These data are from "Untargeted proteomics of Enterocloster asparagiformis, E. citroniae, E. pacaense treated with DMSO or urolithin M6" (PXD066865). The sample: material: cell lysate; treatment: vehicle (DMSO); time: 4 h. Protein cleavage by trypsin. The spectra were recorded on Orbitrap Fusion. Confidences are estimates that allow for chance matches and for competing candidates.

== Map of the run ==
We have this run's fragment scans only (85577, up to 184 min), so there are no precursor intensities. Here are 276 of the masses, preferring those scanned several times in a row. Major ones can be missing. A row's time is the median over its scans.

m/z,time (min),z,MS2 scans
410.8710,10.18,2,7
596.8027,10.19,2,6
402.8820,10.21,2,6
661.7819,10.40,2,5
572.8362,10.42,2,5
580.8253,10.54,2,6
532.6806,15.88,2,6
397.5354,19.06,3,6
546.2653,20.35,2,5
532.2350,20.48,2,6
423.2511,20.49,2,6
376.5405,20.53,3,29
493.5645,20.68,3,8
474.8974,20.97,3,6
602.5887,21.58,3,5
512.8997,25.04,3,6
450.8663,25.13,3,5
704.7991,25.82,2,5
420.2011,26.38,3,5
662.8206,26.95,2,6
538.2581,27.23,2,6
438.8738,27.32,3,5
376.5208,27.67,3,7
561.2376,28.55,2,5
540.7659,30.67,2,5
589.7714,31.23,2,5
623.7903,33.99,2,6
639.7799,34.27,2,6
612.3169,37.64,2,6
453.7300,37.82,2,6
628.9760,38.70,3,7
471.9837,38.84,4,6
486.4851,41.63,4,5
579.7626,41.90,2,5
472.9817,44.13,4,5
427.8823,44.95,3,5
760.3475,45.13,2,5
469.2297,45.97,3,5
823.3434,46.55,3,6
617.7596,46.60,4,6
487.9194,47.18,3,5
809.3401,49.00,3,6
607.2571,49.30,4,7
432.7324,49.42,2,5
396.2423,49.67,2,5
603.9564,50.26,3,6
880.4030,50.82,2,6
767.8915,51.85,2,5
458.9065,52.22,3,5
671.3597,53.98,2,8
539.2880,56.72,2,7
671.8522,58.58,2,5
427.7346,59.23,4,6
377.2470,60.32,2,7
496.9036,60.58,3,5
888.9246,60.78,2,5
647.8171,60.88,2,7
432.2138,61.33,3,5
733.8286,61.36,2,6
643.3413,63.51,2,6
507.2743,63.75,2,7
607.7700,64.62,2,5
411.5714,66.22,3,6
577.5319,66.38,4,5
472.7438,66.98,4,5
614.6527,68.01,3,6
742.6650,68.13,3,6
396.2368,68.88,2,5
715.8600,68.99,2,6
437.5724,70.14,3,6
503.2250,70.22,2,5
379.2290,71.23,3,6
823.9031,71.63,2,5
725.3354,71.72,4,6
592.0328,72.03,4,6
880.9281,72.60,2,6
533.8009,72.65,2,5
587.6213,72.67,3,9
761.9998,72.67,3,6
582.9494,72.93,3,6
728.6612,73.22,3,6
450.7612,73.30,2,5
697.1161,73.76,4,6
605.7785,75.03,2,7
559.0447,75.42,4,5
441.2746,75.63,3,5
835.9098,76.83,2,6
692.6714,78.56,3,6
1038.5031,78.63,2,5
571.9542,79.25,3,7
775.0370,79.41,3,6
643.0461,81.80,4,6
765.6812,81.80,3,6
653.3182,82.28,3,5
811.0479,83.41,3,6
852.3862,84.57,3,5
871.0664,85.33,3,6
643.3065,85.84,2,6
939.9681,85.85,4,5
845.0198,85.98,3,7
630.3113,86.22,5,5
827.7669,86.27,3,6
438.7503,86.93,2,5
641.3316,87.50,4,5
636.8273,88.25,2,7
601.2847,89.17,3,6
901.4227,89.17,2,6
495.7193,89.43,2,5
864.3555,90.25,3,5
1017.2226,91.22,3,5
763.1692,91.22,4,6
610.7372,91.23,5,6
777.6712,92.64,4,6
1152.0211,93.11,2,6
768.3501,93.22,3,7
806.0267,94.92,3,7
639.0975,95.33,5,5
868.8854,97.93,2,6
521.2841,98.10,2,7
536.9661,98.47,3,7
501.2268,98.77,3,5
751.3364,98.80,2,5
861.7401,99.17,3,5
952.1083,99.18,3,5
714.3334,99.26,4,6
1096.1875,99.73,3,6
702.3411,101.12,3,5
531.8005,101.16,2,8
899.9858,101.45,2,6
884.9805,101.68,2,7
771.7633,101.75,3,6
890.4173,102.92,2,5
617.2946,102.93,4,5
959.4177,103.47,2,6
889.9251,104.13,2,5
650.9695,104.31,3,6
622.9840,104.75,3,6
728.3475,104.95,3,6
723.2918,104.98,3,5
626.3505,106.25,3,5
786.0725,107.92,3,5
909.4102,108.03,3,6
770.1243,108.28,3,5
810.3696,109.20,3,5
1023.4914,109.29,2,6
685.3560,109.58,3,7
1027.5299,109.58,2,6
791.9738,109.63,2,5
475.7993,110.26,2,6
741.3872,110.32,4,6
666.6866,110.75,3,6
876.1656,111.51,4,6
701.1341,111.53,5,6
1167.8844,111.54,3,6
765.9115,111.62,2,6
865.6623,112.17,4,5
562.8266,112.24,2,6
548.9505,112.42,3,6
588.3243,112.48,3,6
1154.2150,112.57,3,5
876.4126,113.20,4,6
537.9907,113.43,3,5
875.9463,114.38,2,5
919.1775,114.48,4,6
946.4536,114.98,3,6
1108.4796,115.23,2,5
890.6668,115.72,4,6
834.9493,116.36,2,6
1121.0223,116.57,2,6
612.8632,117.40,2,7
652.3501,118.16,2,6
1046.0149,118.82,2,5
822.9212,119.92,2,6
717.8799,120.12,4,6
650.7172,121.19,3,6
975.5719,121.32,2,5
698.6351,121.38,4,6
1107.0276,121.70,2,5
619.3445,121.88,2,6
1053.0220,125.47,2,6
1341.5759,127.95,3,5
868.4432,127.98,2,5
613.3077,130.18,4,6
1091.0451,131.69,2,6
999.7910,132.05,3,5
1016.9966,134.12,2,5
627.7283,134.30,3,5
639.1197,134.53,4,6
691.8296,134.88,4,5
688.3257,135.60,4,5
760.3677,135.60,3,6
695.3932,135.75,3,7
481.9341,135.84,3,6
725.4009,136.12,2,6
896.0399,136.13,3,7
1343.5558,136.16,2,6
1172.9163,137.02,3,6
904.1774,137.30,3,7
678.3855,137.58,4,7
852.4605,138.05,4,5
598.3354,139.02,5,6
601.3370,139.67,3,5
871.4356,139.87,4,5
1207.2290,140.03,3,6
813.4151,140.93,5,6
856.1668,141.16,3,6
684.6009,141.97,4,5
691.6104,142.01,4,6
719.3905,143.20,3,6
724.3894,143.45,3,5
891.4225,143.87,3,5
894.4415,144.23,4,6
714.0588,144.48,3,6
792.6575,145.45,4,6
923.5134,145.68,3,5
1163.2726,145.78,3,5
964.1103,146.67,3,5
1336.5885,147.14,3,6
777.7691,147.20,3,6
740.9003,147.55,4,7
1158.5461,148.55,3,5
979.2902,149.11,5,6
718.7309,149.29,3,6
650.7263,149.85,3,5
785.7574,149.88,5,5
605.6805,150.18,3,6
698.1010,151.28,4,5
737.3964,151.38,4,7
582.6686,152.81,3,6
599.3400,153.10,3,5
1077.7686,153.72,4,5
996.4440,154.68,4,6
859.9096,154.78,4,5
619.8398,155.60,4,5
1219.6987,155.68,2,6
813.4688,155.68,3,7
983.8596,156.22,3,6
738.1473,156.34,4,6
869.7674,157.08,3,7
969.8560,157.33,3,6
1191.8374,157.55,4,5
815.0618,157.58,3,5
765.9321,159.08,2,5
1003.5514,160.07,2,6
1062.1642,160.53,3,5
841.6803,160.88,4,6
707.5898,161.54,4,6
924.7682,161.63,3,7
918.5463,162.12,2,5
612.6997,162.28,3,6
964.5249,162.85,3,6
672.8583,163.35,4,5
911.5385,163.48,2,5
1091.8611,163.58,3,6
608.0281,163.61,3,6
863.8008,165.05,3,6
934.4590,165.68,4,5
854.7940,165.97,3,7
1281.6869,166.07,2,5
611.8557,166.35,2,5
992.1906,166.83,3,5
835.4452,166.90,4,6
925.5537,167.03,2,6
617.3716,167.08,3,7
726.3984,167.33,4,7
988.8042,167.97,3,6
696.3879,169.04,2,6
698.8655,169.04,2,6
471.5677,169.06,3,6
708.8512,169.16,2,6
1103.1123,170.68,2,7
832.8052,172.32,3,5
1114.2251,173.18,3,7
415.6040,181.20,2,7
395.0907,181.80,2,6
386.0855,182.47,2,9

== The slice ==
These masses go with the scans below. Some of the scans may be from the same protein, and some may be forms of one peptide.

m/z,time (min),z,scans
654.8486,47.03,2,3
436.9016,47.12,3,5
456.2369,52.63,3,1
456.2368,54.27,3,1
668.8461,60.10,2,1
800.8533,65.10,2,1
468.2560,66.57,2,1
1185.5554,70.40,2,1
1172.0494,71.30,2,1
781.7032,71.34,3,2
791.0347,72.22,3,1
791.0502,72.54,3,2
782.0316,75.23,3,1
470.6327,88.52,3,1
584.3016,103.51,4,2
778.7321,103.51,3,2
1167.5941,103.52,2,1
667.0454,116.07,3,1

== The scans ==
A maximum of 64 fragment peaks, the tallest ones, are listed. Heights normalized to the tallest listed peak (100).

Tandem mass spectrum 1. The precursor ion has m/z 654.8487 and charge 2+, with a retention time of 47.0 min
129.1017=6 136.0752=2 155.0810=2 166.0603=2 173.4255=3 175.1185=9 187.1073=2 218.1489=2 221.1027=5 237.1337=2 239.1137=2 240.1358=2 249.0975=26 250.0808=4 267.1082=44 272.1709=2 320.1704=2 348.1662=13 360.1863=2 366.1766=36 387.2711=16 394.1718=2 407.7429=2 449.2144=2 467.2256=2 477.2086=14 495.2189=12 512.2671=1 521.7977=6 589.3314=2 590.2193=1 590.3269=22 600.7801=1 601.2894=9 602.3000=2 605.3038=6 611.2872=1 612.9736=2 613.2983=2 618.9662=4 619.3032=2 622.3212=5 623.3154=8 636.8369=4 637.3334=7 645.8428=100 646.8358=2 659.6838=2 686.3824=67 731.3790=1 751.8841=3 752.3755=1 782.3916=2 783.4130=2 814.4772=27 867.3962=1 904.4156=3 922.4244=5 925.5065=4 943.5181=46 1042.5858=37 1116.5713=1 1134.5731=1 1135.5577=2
Call: EHVEKPSDVLR, probability 0.99
Labelled peaks: 175.1185 = y1 | 387.2711 = y3 | 589.3314 = y5 | 686.3824 = y6 | 814.4772 = y7 | 407.7429 = y7(2+) | 943.5181 = y8 | 1042.5858 = y9 | 521.7977 = y9(2+) | 590.3269 = y10(2+) | 267.1082 = b2 | 366.1766 = b3 | 495.2189 = b4 | 623.3154 = b5 | 922.4244 = b8 | 1134.5731 = b10 | 925.5065 = y8-18 | 249.0975 = b2-18 | 348.1662 = b3-18 | 477.2086 = b4-18 | 605.3038 = b5-18 | 904.4156 = b8-18 | 1116.5713 = b10-18 | 239.1137 = a2 | 467.2256 = a4 | 645.8428 = prec-18(2+) | 237.1337 = int(HV) | 512.2671 = int(PSDVL)

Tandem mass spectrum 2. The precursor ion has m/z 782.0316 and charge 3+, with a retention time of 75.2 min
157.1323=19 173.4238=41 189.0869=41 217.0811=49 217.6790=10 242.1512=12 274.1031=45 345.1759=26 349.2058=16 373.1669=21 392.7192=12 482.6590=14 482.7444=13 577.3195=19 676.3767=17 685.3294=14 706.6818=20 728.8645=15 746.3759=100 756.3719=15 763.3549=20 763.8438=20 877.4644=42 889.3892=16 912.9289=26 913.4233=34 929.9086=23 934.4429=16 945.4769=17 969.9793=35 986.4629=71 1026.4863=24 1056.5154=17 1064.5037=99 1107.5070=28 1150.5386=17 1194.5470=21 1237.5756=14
Call: SEGVITRDEYSN[+0.9840]DSNVDLTTK, probability 0.90 or SEGVITRDEYSNDSN[+0.9840]VDLTTK, probability 0.05
Labelled peaks (top candidate): 349.2058 = y3 | 577.3195 = y5 | 676.3767 = y6 | 877.4644 = y8 | 1107.5070 = y10 | 1194.5470 = y11 | 929.9086 = y16(2+) | 986.4629 = y17(2+) | 1064.5037 = y19(2+) | 217.0811 = b2 | 274.1031 = b3 | 373.1669 = b4 | 1150.5386 = b10 | 1237.5756 = b11 | 189.0869 = a2 | 345.1759 = a4

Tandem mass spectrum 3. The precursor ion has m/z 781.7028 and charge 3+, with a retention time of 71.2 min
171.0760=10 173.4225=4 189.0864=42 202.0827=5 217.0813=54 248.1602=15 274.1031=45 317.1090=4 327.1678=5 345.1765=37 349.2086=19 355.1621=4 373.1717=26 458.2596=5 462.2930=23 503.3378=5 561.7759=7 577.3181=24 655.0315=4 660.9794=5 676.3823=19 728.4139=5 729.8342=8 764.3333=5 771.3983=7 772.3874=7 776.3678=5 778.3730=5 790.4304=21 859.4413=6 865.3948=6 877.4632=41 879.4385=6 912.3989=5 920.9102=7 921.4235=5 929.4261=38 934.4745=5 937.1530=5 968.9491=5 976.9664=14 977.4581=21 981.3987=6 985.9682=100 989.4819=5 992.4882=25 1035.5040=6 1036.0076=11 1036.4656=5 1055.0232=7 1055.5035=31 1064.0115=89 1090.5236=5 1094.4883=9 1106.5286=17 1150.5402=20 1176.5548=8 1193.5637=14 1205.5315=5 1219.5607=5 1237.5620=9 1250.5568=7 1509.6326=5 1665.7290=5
Compared with scan 2, the neutral mass is about 0.99 Da lighter. The peaks in common include scan 2's b3, b4, b10, b11, y3, y5, y6 and y8. Moved by the same mass, divided by the ion's charge: scan 2's y10 to 1106.5286, y11 to 1193.5637, y16(2+) to 929.4261, y17(2+) to 985.9682, y19(2+) to 1064.0115.
Call: SEGVITRDEYSNDSNVDLTTK, probability 0.99
Labelled peaks: 248.1602 = y2 | 349.2086 = y3 | 462.2930 = y4 | 577.3181 = y5 | 676.3823 = y6 | 790.4304 = y7 | 877.4632 = y8 | 992.4882 = y9 | 1106.5286 = y10 | 1193.5637 = y11 | 929.4261 = y16(2+) | 985.9682 = y17(2+) | 1035.5040 = y18(2+) | 1064.0115 = y19(2+) | 217.0813 = b2 | 274.1031 = b3 | 373.1717 = b4 | 1150.5402 = b10 | 1237.5620 = b11 | 920.9102 = y16-17(2+) | 976.9664 = y17-18(2+) | 977.4581 = y17-17(2+) | 1055.5035 = y19-17(2+) | 355.1621 = b4-18 | 1219.5607 = b11-18 | 189.0864 = a2 | 345.1765 = a4 | 202.0827 = int(SN) | 317.1090 = int(SND) | 1036.0076 = y18(2+)+i

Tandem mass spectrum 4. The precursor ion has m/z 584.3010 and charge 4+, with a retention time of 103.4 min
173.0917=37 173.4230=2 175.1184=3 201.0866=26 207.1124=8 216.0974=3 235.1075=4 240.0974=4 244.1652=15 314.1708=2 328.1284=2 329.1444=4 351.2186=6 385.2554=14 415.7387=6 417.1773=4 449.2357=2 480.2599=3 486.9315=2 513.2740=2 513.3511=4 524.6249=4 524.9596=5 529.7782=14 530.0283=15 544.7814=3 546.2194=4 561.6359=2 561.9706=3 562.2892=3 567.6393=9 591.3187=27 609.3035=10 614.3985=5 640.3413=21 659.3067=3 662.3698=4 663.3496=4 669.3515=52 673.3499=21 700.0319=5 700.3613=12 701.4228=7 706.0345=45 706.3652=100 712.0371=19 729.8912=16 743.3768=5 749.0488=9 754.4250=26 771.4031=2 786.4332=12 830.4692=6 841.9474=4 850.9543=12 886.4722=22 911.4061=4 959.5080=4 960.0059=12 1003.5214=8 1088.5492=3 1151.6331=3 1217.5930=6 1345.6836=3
Call: AEQSFAELLKEEEESTKPIR, probability 0.99
Labelled peaks: 175.1184 = y1 | 385.2554 = y3 | 513.3511 = y4 | 614.3985 = y5 | 701.4228 = y6 | 351.2186 = y6(2+) | 830.4692 = y7 | 415.7387 = y7(2+) | 959.5080 = y8 | 480.2599 = y8(2+) | 1088.5492 = y9 | 544.7814 = y9(2+) | 1217.5930 = y10 | 609.3035 = y10(2+) | 1345.6836 = y11 | 673.3499 = y11(2+) | 449.2357 = y11(3+) | 729.8912 = y12(2+) | 486.9315 = y12(3+) | 786.4332 = y13(2+) | 524.6249 = y13(3+) | 850.9543 = y14(2+) | 567.6393 = y14(3+) | 886.4722 = y15(2+) | 591.3187 = y15(3+) | 960.0059 = y16(2+) | 640.3413 = y16(3+) | 1003.5214 = y17(2+) | 669.3515 = y17(3+) | 712.0371 = y18(3+) | 201.0866 = b2 | 329.1444 = b3 | 841.9474 = y14-18(2+) | 546.2194 = b5-17 | 173.0917 = a2 | 207.1124 = int(SF-28) | 216.0974 = int(QS) | 235.1075 = int(SF) | 314.1708 = int(AEL) | 524.9596 = y13(3+)+i

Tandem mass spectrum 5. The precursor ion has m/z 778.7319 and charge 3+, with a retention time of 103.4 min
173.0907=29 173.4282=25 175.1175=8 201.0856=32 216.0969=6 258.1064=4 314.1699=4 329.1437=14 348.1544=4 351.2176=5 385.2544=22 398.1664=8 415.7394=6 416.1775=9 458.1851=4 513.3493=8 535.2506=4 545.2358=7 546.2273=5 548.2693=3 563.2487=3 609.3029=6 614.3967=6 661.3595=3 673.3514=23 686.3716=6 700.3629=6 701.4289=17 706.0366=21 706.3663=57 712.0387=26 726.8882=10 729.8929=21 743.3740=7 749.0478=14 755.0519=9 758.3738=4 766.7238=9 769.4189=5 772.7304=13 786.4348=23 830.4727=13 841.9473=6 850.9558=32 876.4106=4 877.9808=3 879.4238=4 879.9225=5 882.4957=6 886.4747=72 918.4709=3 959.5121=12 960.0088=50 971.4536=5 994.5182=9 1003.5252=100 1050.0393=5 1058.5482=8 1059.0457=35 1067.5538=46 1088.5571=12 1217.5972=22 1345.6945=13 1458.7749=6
The same neutral mass as scan 4, at another charge and at about the same time. The peaks in common include scan 4's y11(2+), y12(2+), y13(2+), y14(2+), y15(2+), y16(2+), y17(2+) and y18(3+).
Call: AEQSFAELLKEEEESTKPIR, probability 0.99
Labelled peaks: 175.1175 = y1 | 385.2544 = y3 | 513.3493 = y4 | 614.3967 = y5 | 701.4289 = y6 | 351.2176 = y6(2+) | 830.4727 = y7 | 415.7394 = y7(2+) | 959.5121 = y8 | 1088.5571 = y9 | 1217.5972 = y10 | 609.3029 = y10(2+) | 1345.6945 = y11 | 673.3514 = y11(2+) | 1458.7749 = y12 | 729.8929 = y12(2+) | 786.4348 = y13(2+) | 850.9558 = y14(2+) | 886.4747 = y15(2+) | 960.0088 = y16(2+) | 1003.5252 = y17(2+) | 1067.5538 = y18(2+) | 712.0387 = y18(3+) | 755.0519 = y19(3+) | 201.0856 = b2 | 329.1437 = b3 | 416.1775 = b4 | 563.2487 = b5 | 876.4106 = b8 | 841.9473 = y14-18(2+) | 994.5182 = y17-18(2+) | 1058.5482 = y18-18(2+) | 1059.0457 = y18-17(2+) | 398.1664 = b4-18 | 545.2358 = b5-18 | 173.0907 = a2 | 535.2506 = a5 | 772.7304 = prec-18(3+) | 216.0969 = int(QS) | 258.1064 = int(EQ) | 314.1699 = int(AEL) | 348.1544 = int(FAE)

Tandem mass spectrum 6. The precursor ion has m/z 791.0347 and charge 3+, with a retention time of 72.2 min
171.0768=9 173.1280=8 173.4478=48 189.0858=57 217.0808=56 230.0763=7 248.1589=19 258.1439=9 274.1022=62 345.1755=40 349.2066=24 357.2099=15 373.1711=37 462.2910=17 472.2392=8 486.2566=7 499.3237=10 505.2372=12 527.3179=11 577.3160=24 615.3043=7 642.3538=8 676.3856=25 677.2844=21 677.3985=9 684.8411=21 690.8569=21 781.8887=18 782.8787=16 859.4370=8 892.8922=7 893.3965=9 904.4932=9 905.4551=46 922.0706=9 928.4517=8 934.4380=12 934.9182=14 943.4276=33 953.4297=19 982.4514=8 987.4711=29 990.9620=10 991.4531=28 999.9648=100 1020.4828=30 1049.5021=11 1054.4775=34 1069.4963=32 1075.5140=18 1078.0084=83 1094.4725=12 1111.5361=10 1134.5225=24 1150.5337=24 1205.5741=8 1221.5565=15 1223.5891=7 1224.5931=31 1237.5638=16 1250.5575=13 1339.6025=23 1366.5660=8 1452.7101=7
Call: SEGVITRDEYSNDNN[+0.9840]VDLTTK, probability 0.60 or SEGVITRDEYSNDN[+0.9840]NVDLTTK, probability 0.35
Labelled peaks (top candidate): 248.1589 = y2 | 349.2066 = y3 | 462.2910 = y4 | 577.3160 = y5 | 676.3856 = y6 | 905.4551 = y8 | 1020.4828 = y9 | 1134.5225 = y10 | 1221.5565 = y11 | 892.8922 = y15(2+) | 943.4276 = y16(2+) | 999.9648 = y17(2+) | 1049.5021 = y18(2+) | 1078.0084 = y19(2+) | 217.0808 = b2 | 274.1022 = b3 | 373.1711 = b4 | 486.2566 = b5 | 987.4711 = b9 | 1150.5337 = b10 | 1237.5638 = b11 | 990.9620 = y17-18(2+) | 991.4531 = y17-17(2+) | 1069.4963 = y19-17(2+) | 189.0858 = a2 | 345.1755 = a4 | 230.0763 = int(ND) | 893.3965 = y15(2+)+i

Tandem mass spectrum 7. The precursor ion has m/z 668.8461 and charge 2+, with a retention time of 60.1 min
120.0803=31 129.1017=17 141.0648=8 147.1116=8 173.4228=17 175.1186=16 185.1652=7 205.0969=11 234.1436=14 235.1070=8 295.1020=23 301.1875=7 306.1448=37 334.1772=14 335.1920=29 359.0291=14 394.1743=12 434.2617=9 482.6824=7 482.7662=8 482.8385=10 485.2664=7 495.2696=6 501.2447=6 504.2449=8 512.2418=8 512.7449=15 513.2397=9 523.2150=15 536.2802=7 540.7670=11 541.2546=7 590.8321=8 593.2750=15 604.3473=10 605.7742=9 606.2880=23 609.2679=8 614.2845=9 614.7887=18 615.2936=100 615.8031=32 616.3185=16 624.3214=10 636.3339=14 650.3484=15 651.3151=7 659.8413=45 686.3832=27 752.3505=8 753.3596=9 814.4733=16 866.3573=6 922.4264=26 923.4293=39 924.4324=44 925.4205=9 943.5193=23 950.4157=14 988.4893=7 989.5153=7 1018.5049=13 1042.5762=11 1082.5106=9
Compared with scan 1, this peptide measures about 27.99 Da heavier. Recurring here: scan 1's y1, y6, y7, y8 and y9. Shifted by that mass: scan 1's b2 to 295.1020, b3 to 394.1743, b4 to 523.2150, b5 to 651.3151, b8 to 950.4157.
Call: [+27.9949]-EHVEKPSDVLR, probability 0.75
Labelled peaks: 175.1186 = y1 | 686.3832 = y6 | 814.4733 = y7 | 943.5193 = y8 | 1042.5762 = y9 | 295.1020 = b2 | 394.1743 = b3 | 523.2150 = b4 | 651.3151 = b5 | 950.4157 = b8 | 485.2664 = y4-17 | 922.4264 = a8 | 659.8413 = prec-18(2+)

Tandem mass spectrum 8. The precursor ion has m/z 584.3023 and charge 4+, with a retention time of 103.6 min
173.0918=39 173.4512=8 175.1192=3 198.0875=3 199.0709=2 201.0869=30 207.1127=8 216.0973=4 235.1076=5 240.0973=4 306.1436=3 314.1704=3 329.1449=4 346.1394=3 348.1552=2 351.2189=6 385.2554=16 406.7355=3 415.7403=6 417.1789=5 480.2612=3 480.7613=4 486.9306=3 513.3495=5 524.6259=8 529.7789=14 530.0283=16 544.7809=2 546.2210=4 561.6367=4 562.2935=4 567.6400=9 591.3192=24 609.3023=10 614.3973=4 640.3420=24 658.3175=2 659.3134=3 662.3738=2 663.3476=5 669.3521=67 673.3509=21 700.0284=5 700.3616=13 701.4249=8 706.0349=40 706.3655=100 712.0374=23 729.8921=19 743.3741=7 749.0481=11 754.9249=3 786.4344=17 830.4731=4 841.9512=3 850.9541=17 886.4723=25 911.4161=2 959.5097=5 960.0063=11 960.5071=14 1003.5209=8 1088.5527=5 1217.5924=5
Same precursor as scan 4 and at about the same time. The peaks in common include scan 4's y14(3+), y15(2+), y15(3+), y16(2+), y16(3+), y17(2+), y17(3+) and y18(3+).
Call: AEQSFAELLKEEEESTKPIR, probability 0.99
Labelled peaks: 175.1192 = y1 | 385.2554 = y3 | 513.3495 = y4 | 614.3973 = y5 | 701.4249 = y6 | 351.2189 = y6(2+) | 830.4731 = y7 | 415.7403 = y7(2+) | 959.5097 = y8 | 480.2612 = y8(2+) | 1088.5527 = y9 | 544.7809 = y9(2+) | 1217.5924 = y10 | 609.3023 = y10(2+) | 673.3509 = y11(2+) | 729.8921 = y12(2+) | 486.9306 = y12(3+) | 786.4344 = y13(2+) | 524.6259 = y13(3+) | 850.9541 = y14(2+) | 567.6400 = y14(3+) | 886.4723 = y15(2+) | 591.3192 = y15(3+) | 960.0063 = y16(2+) | 640.3420 = y16(3+) | 1003.5209 = y17(2+) | 669.3521 = y17(3+) | 712.0374 = y18(3+) | 201.0869 = b2 | 329.1449 = b3 | 911.4161 = b16(2+) | 406.7355 = y7-18(2+) | 841.9512 = y14-18(2+) | 546.2210 = b5-17 | 173.0918 = a2 | 198.0875 = int(QS-18) | 207.1127 = int(SF-28) | 216.0973 = int(QS) | 235.1076 = int(SF) | 306.1436 = int(SFA) | 314.1704 = int(AEL) | 348.1552 = int(FAE) | 960.5071 = y16(2+)+i

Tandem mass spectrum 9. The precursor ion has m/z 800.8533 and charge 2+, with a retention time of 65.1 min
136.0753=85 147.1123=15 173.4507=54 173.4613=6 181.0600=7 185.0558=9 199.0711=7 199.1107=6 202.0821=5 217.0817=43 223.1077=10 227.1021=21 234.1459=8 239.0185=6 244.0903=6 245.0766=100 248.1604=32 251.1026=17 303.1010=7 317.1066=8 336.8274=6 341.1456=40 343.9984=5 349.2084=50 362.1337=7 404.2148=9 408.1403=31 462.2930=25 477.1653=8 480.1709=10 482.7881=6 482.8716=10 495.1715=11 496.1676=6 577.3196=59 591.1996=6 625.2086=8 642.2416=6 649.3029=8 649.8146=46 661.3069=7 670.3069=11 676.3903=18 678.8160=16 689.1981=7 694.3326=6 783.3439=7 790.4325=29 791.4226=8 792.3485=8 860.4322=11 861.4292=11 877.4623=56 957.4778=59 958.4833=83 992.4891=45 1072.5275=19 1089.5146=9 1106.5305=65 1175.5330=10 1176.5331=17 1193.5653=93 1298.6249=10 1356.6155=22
Compared with scan 3, the neutral mass is about 742.39 Da lighter. Recurring here: that scan's y4, y5, y6, y7, y8, y9, y10 and y11. Moved by the same mass: scan 3's b10 to 408.1403 (b3 here), b11 to 495.1715 (b4 here).
Call: DEYSNDSNVDLTTK, probability 0.99
Labelled peaks: 147.1123 = y1 | 248.1604 = y2 | 349.2084 = y3 | 462.2930 = y4 | 577.3196 = y5 | 676.3903 = y6 | 790.4325 = y7 | 877.4623 = y8 | 992.4891 = y9 | 1106.5305 = y10 | 1193.5653 = y11 | 1356.6155 = y12 | 678.8160 = y12(2+) | 245.0766 = b2 | 408.1403 = b3 | 495.1715 = b4 | 860.4322 = y8-17 | 1089.5146 = y10-17 | 1176.5331 = y11-17 | 670.3069 = y12-17(2+) | 477.1653 = b4-18 | 591.1996 = b5-18 | 217.0817 = a2 | 202.0821 = int(SN) | 223.1077 = int(YS-28) | 251.1026 = int(YS) | 317.1066 = int(SND) | 480.1709 = int(YSND) | 136.0753 = immonium Y | 861.4292 = y8-17+i

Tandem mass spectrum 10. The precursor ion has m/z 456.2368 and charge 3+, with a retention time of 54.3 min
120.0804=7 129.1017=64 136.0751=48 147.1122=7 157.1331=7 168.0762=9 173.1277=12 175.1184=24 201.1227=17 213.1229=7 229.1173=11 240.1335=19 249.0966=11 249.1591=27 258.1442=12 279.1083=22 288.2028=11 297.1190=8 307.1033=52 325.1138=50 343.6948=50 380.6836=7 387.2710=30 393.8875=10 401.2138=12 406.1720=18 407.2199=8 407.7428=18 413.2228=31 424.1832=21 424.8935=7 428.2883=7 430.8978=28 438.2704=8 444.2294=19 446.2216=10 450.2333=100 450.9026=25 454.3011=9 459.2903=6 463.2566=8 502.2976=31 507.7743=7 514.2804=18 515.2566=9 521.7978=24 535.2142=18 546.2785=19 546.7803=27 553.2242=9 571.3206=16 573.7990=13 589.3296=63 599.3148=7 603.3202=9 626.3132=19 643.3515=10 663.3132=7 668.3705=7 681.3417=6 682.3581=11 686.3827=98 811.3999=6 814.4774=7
Call: no peptide assigned

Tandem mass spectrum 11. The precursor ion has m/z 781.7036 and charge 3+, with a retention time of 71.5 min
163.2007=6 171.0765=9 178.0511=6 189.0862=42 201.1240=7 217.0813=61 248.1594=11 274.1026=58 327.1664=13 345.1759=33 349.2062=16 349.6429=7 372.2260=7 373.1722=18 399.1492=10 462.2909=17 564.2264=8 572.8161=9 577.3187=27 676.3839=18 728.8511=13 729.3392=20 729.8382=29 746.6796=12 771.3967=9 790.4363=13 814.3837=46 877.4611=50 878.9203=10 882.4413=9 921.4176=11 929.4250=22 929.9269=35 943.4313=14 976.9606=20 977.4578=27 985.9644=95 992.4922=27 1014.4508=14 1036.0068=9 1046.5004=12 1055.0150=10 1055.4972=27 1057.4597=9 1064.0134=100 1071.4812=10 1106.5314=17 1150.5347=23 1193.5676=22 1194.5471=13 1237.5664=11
The same precursor as scan 3 and at about the same time. Shared peaks include scan 3's y7, y8, y9, y10, y11, y16(2+), y17(2+) and y19(2+).
Call: SEGVITRDEYSNDSNVDLTTK, probability 0.99
Labelled peaks: 248.1594 = y2 | 349.2062 = y3 | 462.2909 = y4 | 577.3187 = y5 | 676.3839 = y6 | 790.4363 = y7 | 877.4611 = y8 | 992.4922 = y9 | 1106.5314 = y10 | 1193.5676 = y11 | 929.4250 = y16(2+) | 985.9644 = y17(2+) | 1064.0134 = y19(2+) | 217.0813 = b2 | 274.1026 = b3 | 373.1722 = b4 | 1150.5347 = b10 | 1237.5664 = b11 | 976.9606 = y17-18(2+) | 977.4578 = y17-17(2+) | 1055.0150 = y19-18(2+) | 1055.4972 = y19-17(2+) | 189.0862 = a2 | 345.1759 = a4 | 929.9269 = y16(2+)+i

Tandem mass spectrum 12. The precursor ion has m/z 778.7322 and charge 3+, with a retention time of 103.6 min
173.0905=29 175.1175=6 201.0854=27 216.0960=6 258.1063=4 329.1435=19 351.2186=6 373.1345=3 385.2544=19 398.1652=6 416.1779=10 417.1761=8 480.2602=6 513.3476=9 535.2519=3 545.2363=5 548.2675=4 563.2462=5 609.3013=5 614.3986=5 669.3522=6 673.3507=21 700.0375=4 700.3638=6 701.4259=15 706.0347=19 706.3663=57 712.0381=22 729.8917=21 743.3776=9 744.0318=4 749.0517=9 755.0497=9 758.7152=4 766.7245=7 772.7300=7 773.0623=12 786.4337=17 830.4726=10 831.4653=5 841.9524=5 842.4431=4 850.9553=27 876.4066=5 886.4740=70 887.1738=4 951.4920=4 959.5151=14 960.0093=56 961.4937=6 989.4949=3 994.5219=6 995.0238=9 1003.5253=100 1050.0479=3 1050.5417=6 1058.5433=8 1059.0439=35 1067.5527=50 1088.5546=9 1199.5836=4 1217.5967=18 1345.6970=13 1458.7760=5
Same neutral mass as scan 4, at another charge and at about the same time. Recurring here: that scan's y12(2+), y13(2+), y14(2+), y15(2+), y16(2+), y17(2+), y17(3+) and y18(3+).
Call: AEQSFAELLKEEEESTKPIR, probability 0.99
Labelled peaks: 175.1175 = y1 | 385.2544 = y3 | 513.3476 = y4 | 614.3986 = y5 | 701.4259 = y6 | 351.2186 = y6(2+) | 830.4726 = y7 | 959.5151 = y8 | 480.2602 = y8(2+) | 1088.5546 = y9 | 1217.5967 = y10 | 609.3013 = y10(2+) | 1345.6970 = y11 | 673.3507 = y11(2+) | 1458.7760 = y12 | 729.8917 = y12(2+) | 786.4337 = y13(2+) | 850.9553 = y14(2+) | 886.4740 = y15(2+) | 960.0093 = y16(2+) | 1003.5253 = y17(2+) | 669.3522 = y17(3+) | 1067.5527 = y18(2+) | 712.0381 = y18(3+) | 755.0497 = y19(3+) | 201.0854 = b2 | 329.1435 = b3 | 416.1779 = b4 | 563.2462 = b5 | 876.4066 = b8 | 989.4949 = b9 | 1199.5836 = y10-18 | 841.9524 = y14-18(2+) | 842.4431 = y14-17(2+) | 951.4920 = y16-17(2+) | 994.5219 = y17-18(2+) | 1058.5433 = y18-18(2+) | 1059.0439 = y18-17(2+) | 398.1652 = b4-18 | 545.2363 = b5-18 | 173.0905 = a2 | 535.2519 = a5 | 961.4937 = a9 | 772.7300 = prec-18(3+) | 773.0623 = prec-17(3+) | 216.0960 = int(QS) | 258.1063 = int(EQ) | 995.0238 = y17-18(2+)+i

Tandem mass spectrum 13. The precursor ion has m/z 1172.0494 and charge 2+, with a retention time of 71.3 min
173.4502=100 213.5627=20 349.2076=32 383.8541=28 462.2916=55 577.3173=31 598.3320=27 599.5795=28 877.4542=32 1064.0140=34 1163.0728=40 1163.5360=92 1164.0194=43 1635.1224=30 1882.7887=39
Same neutral mass as scan 3, at another charge and at about the same time. The peaks in common include scan 3's y3, y4, y5, y8 and y19(2+).
Call: SEGVITRDEYSNDSNVDLTTK, probability 0.90
Labelled peaks: 349.2076 = y3 | 462.2916 = y4 | 577.3173 = y5 | 877.4542 = y8 | 1064.0140 = y19(2+) | 1163.5360 = prec-17(2+)

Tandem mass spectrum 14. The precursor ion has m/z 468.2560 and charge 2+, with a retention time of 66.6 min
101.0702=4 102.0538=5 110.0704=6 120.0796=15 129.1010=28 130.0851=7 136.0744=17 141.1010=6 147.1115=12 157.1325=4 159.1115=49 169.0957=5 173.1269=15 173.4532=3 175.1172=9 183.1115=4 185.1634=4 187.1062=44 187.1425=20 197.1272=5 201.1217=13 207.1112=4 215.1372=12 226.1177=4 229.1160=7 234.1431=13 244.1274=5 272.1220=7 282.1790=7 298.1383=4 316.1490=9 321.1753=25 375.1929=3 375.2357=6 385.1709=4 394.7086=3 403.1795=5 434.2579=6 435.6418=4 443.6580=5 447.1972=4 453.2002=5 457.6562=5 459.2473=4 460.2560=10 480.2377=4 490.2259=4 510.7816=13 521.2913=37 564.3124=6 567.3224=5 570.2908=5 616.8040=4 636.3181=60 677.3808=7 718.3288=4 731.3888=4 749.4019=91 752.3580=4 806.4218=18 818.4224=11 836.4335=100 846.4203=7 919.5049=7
Call: VSLDSLSSK, probability 0.99
Labelled peaks: 147.1115 = y1 | 234.1431 = y2 | 321.1753 = y3 | 434.2579 = y4 | 521.2913 = y5 | 636.3181 = y6 | 749.4019 = y7 | 836.4335 = y8 | 187.1062 = b2 | 129.1010 = y1-18 | 130.0851 = y1-17 | 731.3888 = y7-18 | 818.4224 = y8-18 | 169.0957 = b2-18 | 282.1790 = b3-18 | 159.1115 = a2 | 459.2473 = prec-18(2+) | 173.1269 = int(SL-28) | 183.1115 = int(SL-18) | 201.1217 = int(SL) | 229.1160 = int(LD) | 298.1383 = int(SLD-18) | 316.1490 = int(SLD) | 403.1795 = int(SLDS)

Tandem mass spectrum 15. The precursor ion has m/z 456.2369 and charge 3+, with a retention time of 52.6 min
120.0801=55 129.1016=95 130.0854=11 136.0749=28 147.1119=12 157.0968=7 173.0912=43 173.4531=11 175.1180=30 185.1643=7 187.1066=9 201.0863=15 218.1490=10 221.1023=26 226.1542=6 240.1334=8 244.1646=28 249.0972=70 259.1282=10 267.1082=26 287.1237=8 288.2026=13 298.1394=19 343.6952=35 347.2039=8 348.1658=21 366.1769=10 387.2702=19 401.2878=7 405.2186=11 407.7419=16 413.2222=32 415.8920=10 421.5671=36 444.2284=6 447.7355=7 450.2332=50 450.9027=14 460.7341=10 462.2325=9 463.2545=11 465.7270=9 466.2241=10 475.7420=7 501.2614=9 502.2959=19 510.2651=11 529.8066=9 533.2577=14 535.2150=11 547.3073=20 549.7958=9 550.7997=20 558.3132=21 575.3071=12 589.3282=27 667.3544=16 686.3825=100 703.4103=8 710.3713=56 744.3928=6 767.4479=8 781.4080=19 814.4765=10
Call: unassigned

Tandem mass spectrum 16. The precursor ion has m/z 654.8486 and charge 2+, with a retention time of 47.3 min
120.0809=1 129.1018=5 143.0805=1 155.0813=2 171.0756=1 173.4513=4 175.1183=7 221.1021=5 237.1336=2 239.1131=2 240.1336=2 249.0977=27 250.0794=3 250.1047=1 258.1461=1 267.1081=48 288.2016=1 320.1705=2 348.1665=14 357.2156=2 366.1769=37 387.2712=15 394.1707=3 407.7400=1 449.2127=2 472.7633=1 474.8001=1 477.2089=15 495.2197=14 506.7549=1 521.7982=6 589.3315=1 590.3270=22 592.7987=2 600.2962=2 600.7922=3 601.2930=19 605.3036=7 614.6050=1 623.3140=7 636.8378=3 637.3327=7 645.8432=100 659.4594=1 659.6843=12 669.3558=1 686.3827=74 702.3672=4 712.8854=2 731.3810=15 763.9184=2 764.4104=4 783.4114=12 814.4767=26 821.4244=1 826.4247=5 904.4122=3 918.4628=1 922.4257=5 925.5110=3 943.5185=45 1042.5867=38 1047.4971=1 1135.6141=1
The same precursor as scan 1 and at about the same time. Shared peaks include scan 1's y5, y6, y7, y7(2+), y8, y9, y9(2+) and y10(2+).
Call: EHVEKPSDVLR, probability 0.99
Labelled peaks: 175.1183 = y1 | 288.2016 = y2 | 387.2712 = y3 | 589.3315 = y5 | 686.3827 = y6 | 814.4767 = y7 | 407.7400 = y7(2+) | 943.5185 = y8 | 1042.5867 = y9 | 521.7982 = y9(2+) | 590.3270 = y10(2+) | 267.1081 = b2 | 366.1769 = b3 | 495.2197 = b4 | 623.3140 = b5 | 922.4257 = b8 | 669.3558 = y6-17 | 925.5110 = y8-18 | 249.0977 = b2-18 | 348.1665 = b3-18 | 477.2089 = b4-18 | 605.3036 = b5-18 | 904.4122 = b8-18 | 239.1131 = a2 | 645.8432 = prec-18(2+) | 237.1336 = int(HV) | 240.1336 = int(EK-18) | 258.1461 = int(EK) | 357.2156 = int(VEK)

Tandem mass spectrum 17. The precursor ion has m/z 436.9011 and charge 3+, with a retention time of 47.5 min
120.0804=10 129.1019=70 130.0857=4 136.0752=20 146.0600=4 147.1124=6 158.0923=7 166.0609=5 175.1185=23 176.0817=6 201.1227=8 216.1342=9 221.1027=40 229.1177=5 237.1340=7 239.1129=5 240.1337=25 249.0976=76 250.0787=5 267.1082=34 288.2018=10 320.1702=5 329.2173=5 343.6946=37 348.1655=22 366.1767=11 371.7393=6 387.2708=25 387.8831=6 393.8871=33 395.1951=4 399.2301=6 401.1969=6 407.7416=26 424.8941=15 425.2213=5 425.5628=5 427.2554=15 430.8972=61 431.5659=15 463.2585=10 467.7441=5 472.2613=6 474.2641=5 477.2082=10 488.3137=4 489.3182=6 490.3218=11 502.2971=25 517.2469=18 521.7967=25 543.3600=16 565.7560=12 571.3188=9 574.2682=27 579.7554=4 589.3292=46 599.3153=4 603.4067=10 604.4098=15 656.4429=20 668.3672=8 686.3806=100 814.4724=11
The same neutral mass as scan 16, at another charge and at about the same time. The peaks in common include that scan's y1, y2, y3, y5, y6, y7, y7(2+) and y9(2+).
Call: EHVEKPSDVLR, probability 0.99
Labelled peaks: 175.1185 = y1 | 288.2018 = y2 | 387.2708 = y3 | 502.2971 = y4 | 589.3292 = y5 | 686.3806 = y6 | 343.6946 = y6(2+) | 814.4724 = y7 | 407.7416 = y7(2+) | 472.2613 = y8(2+) | 521.7967 = y9(2+) | 393.8871 = y10(3+) | 267.1082 = b2 | 366.1767 = b3 | 158.0923 = y1-17 | 571.3188 = y5-18 | 668.3672 = y6-18 | 399.2301 = y7-17(2+) | 463.2585 = y8-18(2+) | 249.0976 = b2-18 | 348.1655 = b3-18 | 477.2082 = b4-18 | 395.1951 = b7-18(2+) | 239.1129 = a2 | 430.8972 = prec-18(3+) | 201.1227 = int(VE-28) | 229.1177 = int(VE) | 237.1340 = int(HV)

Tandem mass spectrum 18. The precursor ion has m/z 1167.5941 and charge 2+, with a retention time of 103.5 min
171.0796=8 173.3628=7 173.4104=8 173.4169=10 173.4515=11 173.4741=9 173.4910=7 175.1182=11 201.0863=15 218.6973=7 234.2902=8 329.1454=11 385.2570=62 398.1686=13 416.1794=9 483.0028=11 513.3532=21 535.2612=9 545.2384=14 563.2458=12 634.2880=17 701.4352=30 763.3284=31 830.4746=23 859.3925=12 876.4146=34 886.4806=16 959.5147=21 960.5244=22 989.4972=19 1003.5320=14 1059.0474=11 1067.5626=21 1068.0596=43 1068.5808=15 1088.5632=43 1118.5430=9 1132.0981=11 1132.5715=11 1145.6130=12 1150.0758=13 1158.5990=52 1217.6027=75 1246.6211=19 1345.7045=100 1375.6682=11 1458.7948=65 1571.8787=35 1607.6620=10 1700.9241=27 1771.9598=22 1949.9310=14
The same neutral mass as scan 5, in a different charge state and at about the same time. Recurring here: scan 5's y8, y9, y10, y11, y12, y15(2+), y17(2+) and y18(2+).
Call: AEQSFAELLKEEEESTKPIR, probability 0.99
Labelled peaks: 175.1182 = y1 | 385.2570 = y3 | 513.3532 = y4 | 701.4352 = y6 | 830.4746 = y7 | 959.5147 = y8 | 1088.5632 = y9 | 1217.6027 = y10 | 1345.7045 = y11 | 1458.7948 = y12 | 1571.8787 = y13 | 1700.9241 = y14 | 1771.9598 = y15 | 886.4806 = y15(2+) | 1003.5320 = y17(2+) | 1067.5626 = y18(2+) | 1132.0981 = y19(2+) | 201.0863 = b2 | 329.1454 = b3 | 416.1794 = b4 | 563.2458 = b5 | 634.2880 = b6 | 763.3284 = b7 | 876.4146 = b8 | 989.4972 = b9 | 1246.6211 = b11 | 1375.6682 = b12 | 1949.9310 = b17 | 1059.0474 = y18-17(2+) | 398.1686 = b4-18 | 545.2384 = b5-18 | 859.3925 = b8-17 | 1158.5990 = prec-18(2+) | 960.5244 = y8+i | 1068.0596 = y18(2+)+i

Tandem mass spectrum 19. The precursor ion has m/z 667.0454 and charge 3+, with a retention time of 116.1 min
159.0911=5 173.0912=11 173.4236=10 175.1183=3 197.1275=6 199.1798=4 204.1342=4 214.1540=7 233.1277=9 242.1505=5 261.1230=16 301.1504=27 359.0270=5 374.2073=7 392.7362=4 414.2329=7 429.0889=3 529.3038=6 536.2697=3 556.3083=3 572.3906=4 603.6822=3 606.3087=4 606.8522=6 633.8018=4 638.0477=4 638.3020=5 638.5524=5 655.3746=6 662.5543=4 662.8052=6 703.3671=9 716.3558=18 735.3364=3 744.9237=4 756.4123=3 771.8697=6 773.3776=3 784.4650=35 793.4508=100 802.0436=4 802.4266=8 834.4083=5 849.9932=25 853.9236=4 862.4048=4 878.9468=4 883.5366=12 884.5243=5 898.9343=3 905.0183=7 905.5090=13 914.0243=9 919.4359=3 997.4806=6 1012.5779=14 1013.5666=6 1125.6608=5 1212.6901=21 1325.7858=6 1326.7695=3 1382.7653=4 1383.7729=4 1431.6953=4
Call: TAQLPYISLEVPDRVIGK, probability 0.99
Labelled peaks: 204.1342 = y2 | 572.3906 = y5 | 784.4650 = y7 | 392.7362 = y7(2+) | 883.5366 = y8 | 1012.5779 = y9 | 1125.6608 = y10 | 1212.6901 = y11 | 606.8522 = y11(2+) | 1325.7858 = y12 | 744.9237 = y13(2+) | 793.4508 = y14(2+) | 849.9932 = y15(2+) | 914.0243 = y16(2+) | 173.0912 = b2 | 301.1504 = b3 | 414.2329 = b4 | 905.0183 = y16-18(2+) | 905.5090 = y16-17(2+) | 197.1275 = int(VP) | 214.1540 = int(QL-28) | 233.1277 = int(PY-28) | 242.1505 = int(QL) | 261.1230 = int(PY) | 374.2073 = int(LPY) | 703.3671 = int(PYISLE)

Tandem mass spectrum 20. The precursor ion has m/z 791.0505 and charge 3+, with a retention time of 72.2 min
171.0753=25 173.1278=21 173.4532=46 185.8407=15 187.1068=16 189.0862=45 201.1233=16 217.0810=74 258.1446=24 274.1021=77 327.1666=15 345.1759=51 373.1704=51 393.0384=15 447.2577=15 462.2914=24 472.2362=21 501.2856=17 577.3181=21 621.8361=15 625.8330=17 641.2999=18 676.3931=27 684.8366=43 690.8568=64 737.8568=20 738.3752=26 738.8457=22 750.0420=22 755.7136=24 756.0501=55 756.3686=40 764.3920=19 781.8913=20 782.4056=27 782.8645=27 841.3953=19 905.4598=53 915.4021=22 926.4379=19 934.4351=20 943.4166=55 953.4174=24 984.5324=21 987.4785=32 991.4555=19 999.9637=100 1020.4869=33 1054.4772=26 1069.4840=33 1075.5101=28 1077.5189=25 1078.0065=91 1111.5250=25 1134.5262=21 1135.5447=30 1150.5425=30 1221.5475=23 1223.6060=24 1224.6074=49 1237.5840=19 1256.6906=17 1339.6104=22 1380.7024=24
Call: SEGVITRDEYSNDNN[+0.9840]VDLTTK, probability 0.55 or SEGVITRDEYSNDN[+0.9840]NVDLTTK, probability 0.35
Labelled peaks (top candidate): 462.2914 = y4 | 577.3181 = y5 | 676.3931 = y6 | 905.4598 = y8 | 1020.4869 = y9 | 1134.5262 = y10 | 1221.5475 = y11 | 943.4166 = y16(2+) | 999.9637 = y17(2+) | 1078.0065 = y19(2+) | 217.0810 = b2 | 274.1021 = b3 | 373.1704 = b4 | 987.4785 = b9 | 1150.5425 = b10 | 1237.5840 = b11 | 934.4351 = y16-18(2+) | 991.4555 = y17-17(2+) | 1069.4840 = y19-17(2+) | 841.3953 = b8-17 | 189.0862 = a2 | 345.1759 = a4

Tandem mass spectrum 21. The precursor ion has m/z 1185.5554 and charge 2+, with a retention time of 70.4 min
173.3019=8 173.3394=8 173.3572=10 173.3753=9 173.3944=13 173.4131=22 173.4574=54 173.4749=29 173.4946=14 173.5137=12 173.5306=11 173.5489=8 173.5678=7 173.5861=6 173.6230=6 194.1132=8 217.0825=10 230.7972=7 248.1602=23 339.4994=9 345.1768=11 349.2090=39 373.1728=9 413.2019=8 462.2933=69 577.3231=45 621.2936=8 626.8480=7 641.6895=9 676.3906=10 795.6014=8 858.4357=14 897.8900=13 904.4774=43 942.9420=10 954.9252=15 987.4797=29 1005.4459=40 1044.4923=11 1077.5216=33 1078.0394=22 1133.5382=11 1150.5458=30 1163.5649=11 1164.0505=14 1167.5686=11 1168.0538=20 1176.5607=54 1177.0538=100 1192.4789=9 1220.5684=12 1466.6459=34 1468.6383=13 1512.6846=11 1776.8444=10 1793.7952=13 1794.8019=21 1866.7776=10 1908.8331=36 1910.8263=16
Call: SEGVITRDEYSNDNNVDLTTK, probability 0.99
Labelled peaks: 248.1602 = y2 | 349.2090 = y3 | 462.2933 = y4 | 577.3231 = y5 | 676.3906 = y6 | 904.4774 = y8 | 1133.5382 = y10 | 1220.5684 = y11 | 1512.6846 = y13 | 942.9420 = y16(2+) | 1077.5216 = y19(2+) | 217.0825 = b2 | 373.1728 = b4 | 858.4357 = b8 | 987.4797 = b9 | 1150.5458 = b10 | 1466.6459 = b13 | 1793.7952 = b16 | 1908.8331 = b17 | 954.9252 = b17(2+) | 345.1768 = a4 | 1176.5607 = prec-18(2+) | 1177.0538 = prec-17(2+) | 1794.8019 = b16+i

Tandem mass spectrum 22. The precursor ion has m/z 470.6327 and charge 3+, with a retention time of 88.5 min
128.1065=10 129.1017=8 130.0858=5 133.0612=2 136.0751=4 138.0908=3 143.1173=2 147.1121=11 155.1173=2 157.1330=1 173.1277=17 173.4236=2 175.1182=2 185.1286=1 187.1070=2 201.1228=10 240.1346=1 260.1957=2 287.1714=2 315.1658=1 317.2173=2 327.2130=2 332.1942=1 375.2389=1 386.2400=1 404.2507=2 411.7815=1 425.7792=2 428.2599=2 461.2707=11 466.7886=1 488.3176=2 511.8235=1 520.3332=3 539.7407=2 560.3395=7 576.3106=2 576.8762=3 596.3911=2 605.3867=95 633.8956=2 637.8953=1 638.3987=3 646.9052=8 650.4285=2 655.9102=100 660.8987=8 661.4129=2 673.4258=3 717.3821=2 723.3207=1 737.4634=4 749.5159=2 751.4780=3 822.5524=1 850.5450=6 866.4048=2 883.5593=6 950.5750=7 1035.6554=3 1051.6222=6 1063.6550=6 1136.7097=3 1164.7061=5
Call: VTGLRPLLVGSGIK, probability 0.99
Labelled peaks: 147.1121 = y1 | 260.1957 = y2 | 317.2173 = y3 | 404.2507 = y4 | 461.2707 = y5 | 560.3395 = y6 | 673.4258 = y7 | 883.5593 = y9 | 520.3332 = y10(2+) | 576.8762 = y11(2+) | 605.3867 = y12(2+) | 655.9102 = y13(2+) | 201.1228 = b2 | 737.4634 = b7 | 850.5450 = b8 | 425.7792 = b8(2+) | 129.1017 = y1-18 | 130.0858 = y1-17 | 386.2400 = y4-18 | 511.8235 = y10-17(2+) | 646.9052 = y13-18(2+) | 240.1346 = b3-18 | 173.1277 = a2 | 822.5524 = a8 | 315.1658 = int(GSGI) | 327.2130 = int(GLR) | 428.2599 = int(TGLR)

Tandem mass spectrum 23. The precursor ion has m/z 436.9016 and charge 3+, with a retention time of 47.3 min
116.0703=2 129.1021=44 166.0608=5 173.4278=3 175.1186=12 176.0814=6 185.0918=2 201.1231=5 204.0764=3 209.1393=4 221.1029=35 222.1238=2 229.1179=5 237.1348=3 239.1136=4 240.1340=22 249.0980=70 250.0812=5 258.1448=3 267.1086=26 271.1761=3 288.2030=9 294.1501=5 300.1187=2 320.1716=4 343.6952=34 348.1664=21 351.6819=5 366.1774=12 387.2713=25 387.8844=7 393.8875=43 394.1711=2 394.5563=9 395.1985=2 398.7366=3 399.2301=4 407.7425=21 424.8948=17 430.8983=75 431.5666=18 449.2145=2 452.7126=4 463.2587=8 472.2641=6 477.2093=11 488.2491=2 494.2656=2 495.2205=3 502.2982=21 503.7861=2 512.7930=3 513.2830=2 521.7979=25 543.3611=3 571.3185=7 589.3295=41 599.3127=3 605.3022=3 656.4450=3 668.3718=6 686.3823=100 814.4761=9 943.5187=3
Same neutral mass as scan 1, in a different charge state and at about the same time. The peaks in common include that scan's y1, y3, y5, y6, y7, y7(2+), y8 and y9(2+).
Call: EHVEKPSDVLR, probability 0.99
Labelled peaks: 175.1186 = y1 | 288.2030 = y2 | 387.2713 = y3 | 502.2982 = y4 | 589.3295 = y5 | 686.3823 = y6 | 343.6952 = y6(2+) | 814.4761 = y7 | 407.7425 = y7(2+) | 943.5187 = y8 | 472.2641 = y8(2+) | 521.7979 = y9(2+) | 393.8875 = y10(3+) | 267.1086 = b2 | 366.1774 = b3 | 495.2205 = b4 | 271.1761 = y2-17 | 571.3185 = y5-18 | 668.3718 = y6-18 | 398.7366 = y7-18(2+) | 399.2301 = y7-17(2+) | 463.2587 = y8-18(2+) | 512.7930 = y9-18(2+) | 513.2830 = y9-17(2+) | 249.0980 = b2-18 | 348.1664 = b3-18 | 477.2093 = b4-18 | 605.3022 = b5-18 | 351.6819 = b6-18(2+) | 395.1985 = b7-18(2+) | 452.7126 = b8-18(2+) | 239.1136 = a2 | 430.8983 = prec-18(3+) | 185.0918 = int(PS) | 201.1231 = int(VE-28) | 209.1393 = int(HV-28) | 229.1179 = int(VE) | 237.1348 = int(HV) | 240.1340 = int(EK-18) | 258.1448 = int(EK) | 300.1187 = int(PSD)

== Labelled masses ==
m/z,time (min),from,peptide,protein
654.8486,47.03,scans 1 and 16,EHVEKPSDVLR,a variant or close relative of ispH
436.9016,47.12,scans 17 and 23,EHVEKPSDVLR,a variant or close relative of ispH
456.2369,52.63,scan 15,unassigned,-
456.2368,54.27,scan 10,unassigned,-
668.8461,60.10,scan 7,[+27.9949]-EHVEKPSDVLR (uncertain),"a variant or close relative of ispH, if the peptide is right"
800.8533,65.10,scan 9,DEYSNDSNVDLTTK,a variant or close relative of ispH
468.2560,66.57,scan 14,VSLDSLSSK,coaX
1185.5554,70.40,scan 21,SEGVITRDEYSNDNNVDLTTK,ispH
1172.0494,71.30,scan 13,SEGVITRDEYSNDSNVDLTTK,a variant or close relative of ispH
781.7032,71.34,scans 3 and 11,SEGVITRDEYSNDSNVDLTTK,a variant or close relative of ispH
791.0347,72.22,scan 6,SEGVITRDEYSNDNN[+0.9840]VDLTTK (site uncertain),ispH
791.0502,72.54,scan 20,SEGVITRDEYSNDNN[+0.9840]VDLTTK (uncertain),ispH
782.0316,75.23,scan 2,SEGVITRDEYSN[+0.9840]DSNVDLTTK (site uncertain),a variant or close relative of ispH
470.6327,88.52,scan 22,VTGLRPLLVGSGIK,coaX
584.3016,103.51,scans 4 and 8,AEQSFAELLKEEEESTKPIR,ispH
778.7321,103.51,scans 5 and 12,AEQSFAELLKEEEESTKPIR,ispH
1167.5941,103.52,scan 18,AEQSFAELLKEEEESTKPIR,ispH
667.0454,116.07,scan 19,TAQLPYISLEVPDRVIGK,coaX

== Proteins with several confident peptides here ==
- Scans 1, 2, 3, 4, 5, 6, 8, 9, 11, 12, 13, 16, 17, 18, 20, 21 and 23: 5 peptides of 4-hydroxy-3-methylbut-2-enyl diphosphate reductase (ispH, A0A3E2VFB0, Enterocloster citroniae) or of its close relatives. Scan 7 may belong here too.
- Scans 14, 19 and 22: 3 peptides of Type III pantothenate kinase (coaX, C0D327, [Clostridium] asparagiforme). These scans cover residues 80-93 and 156-182 of its 243 residues.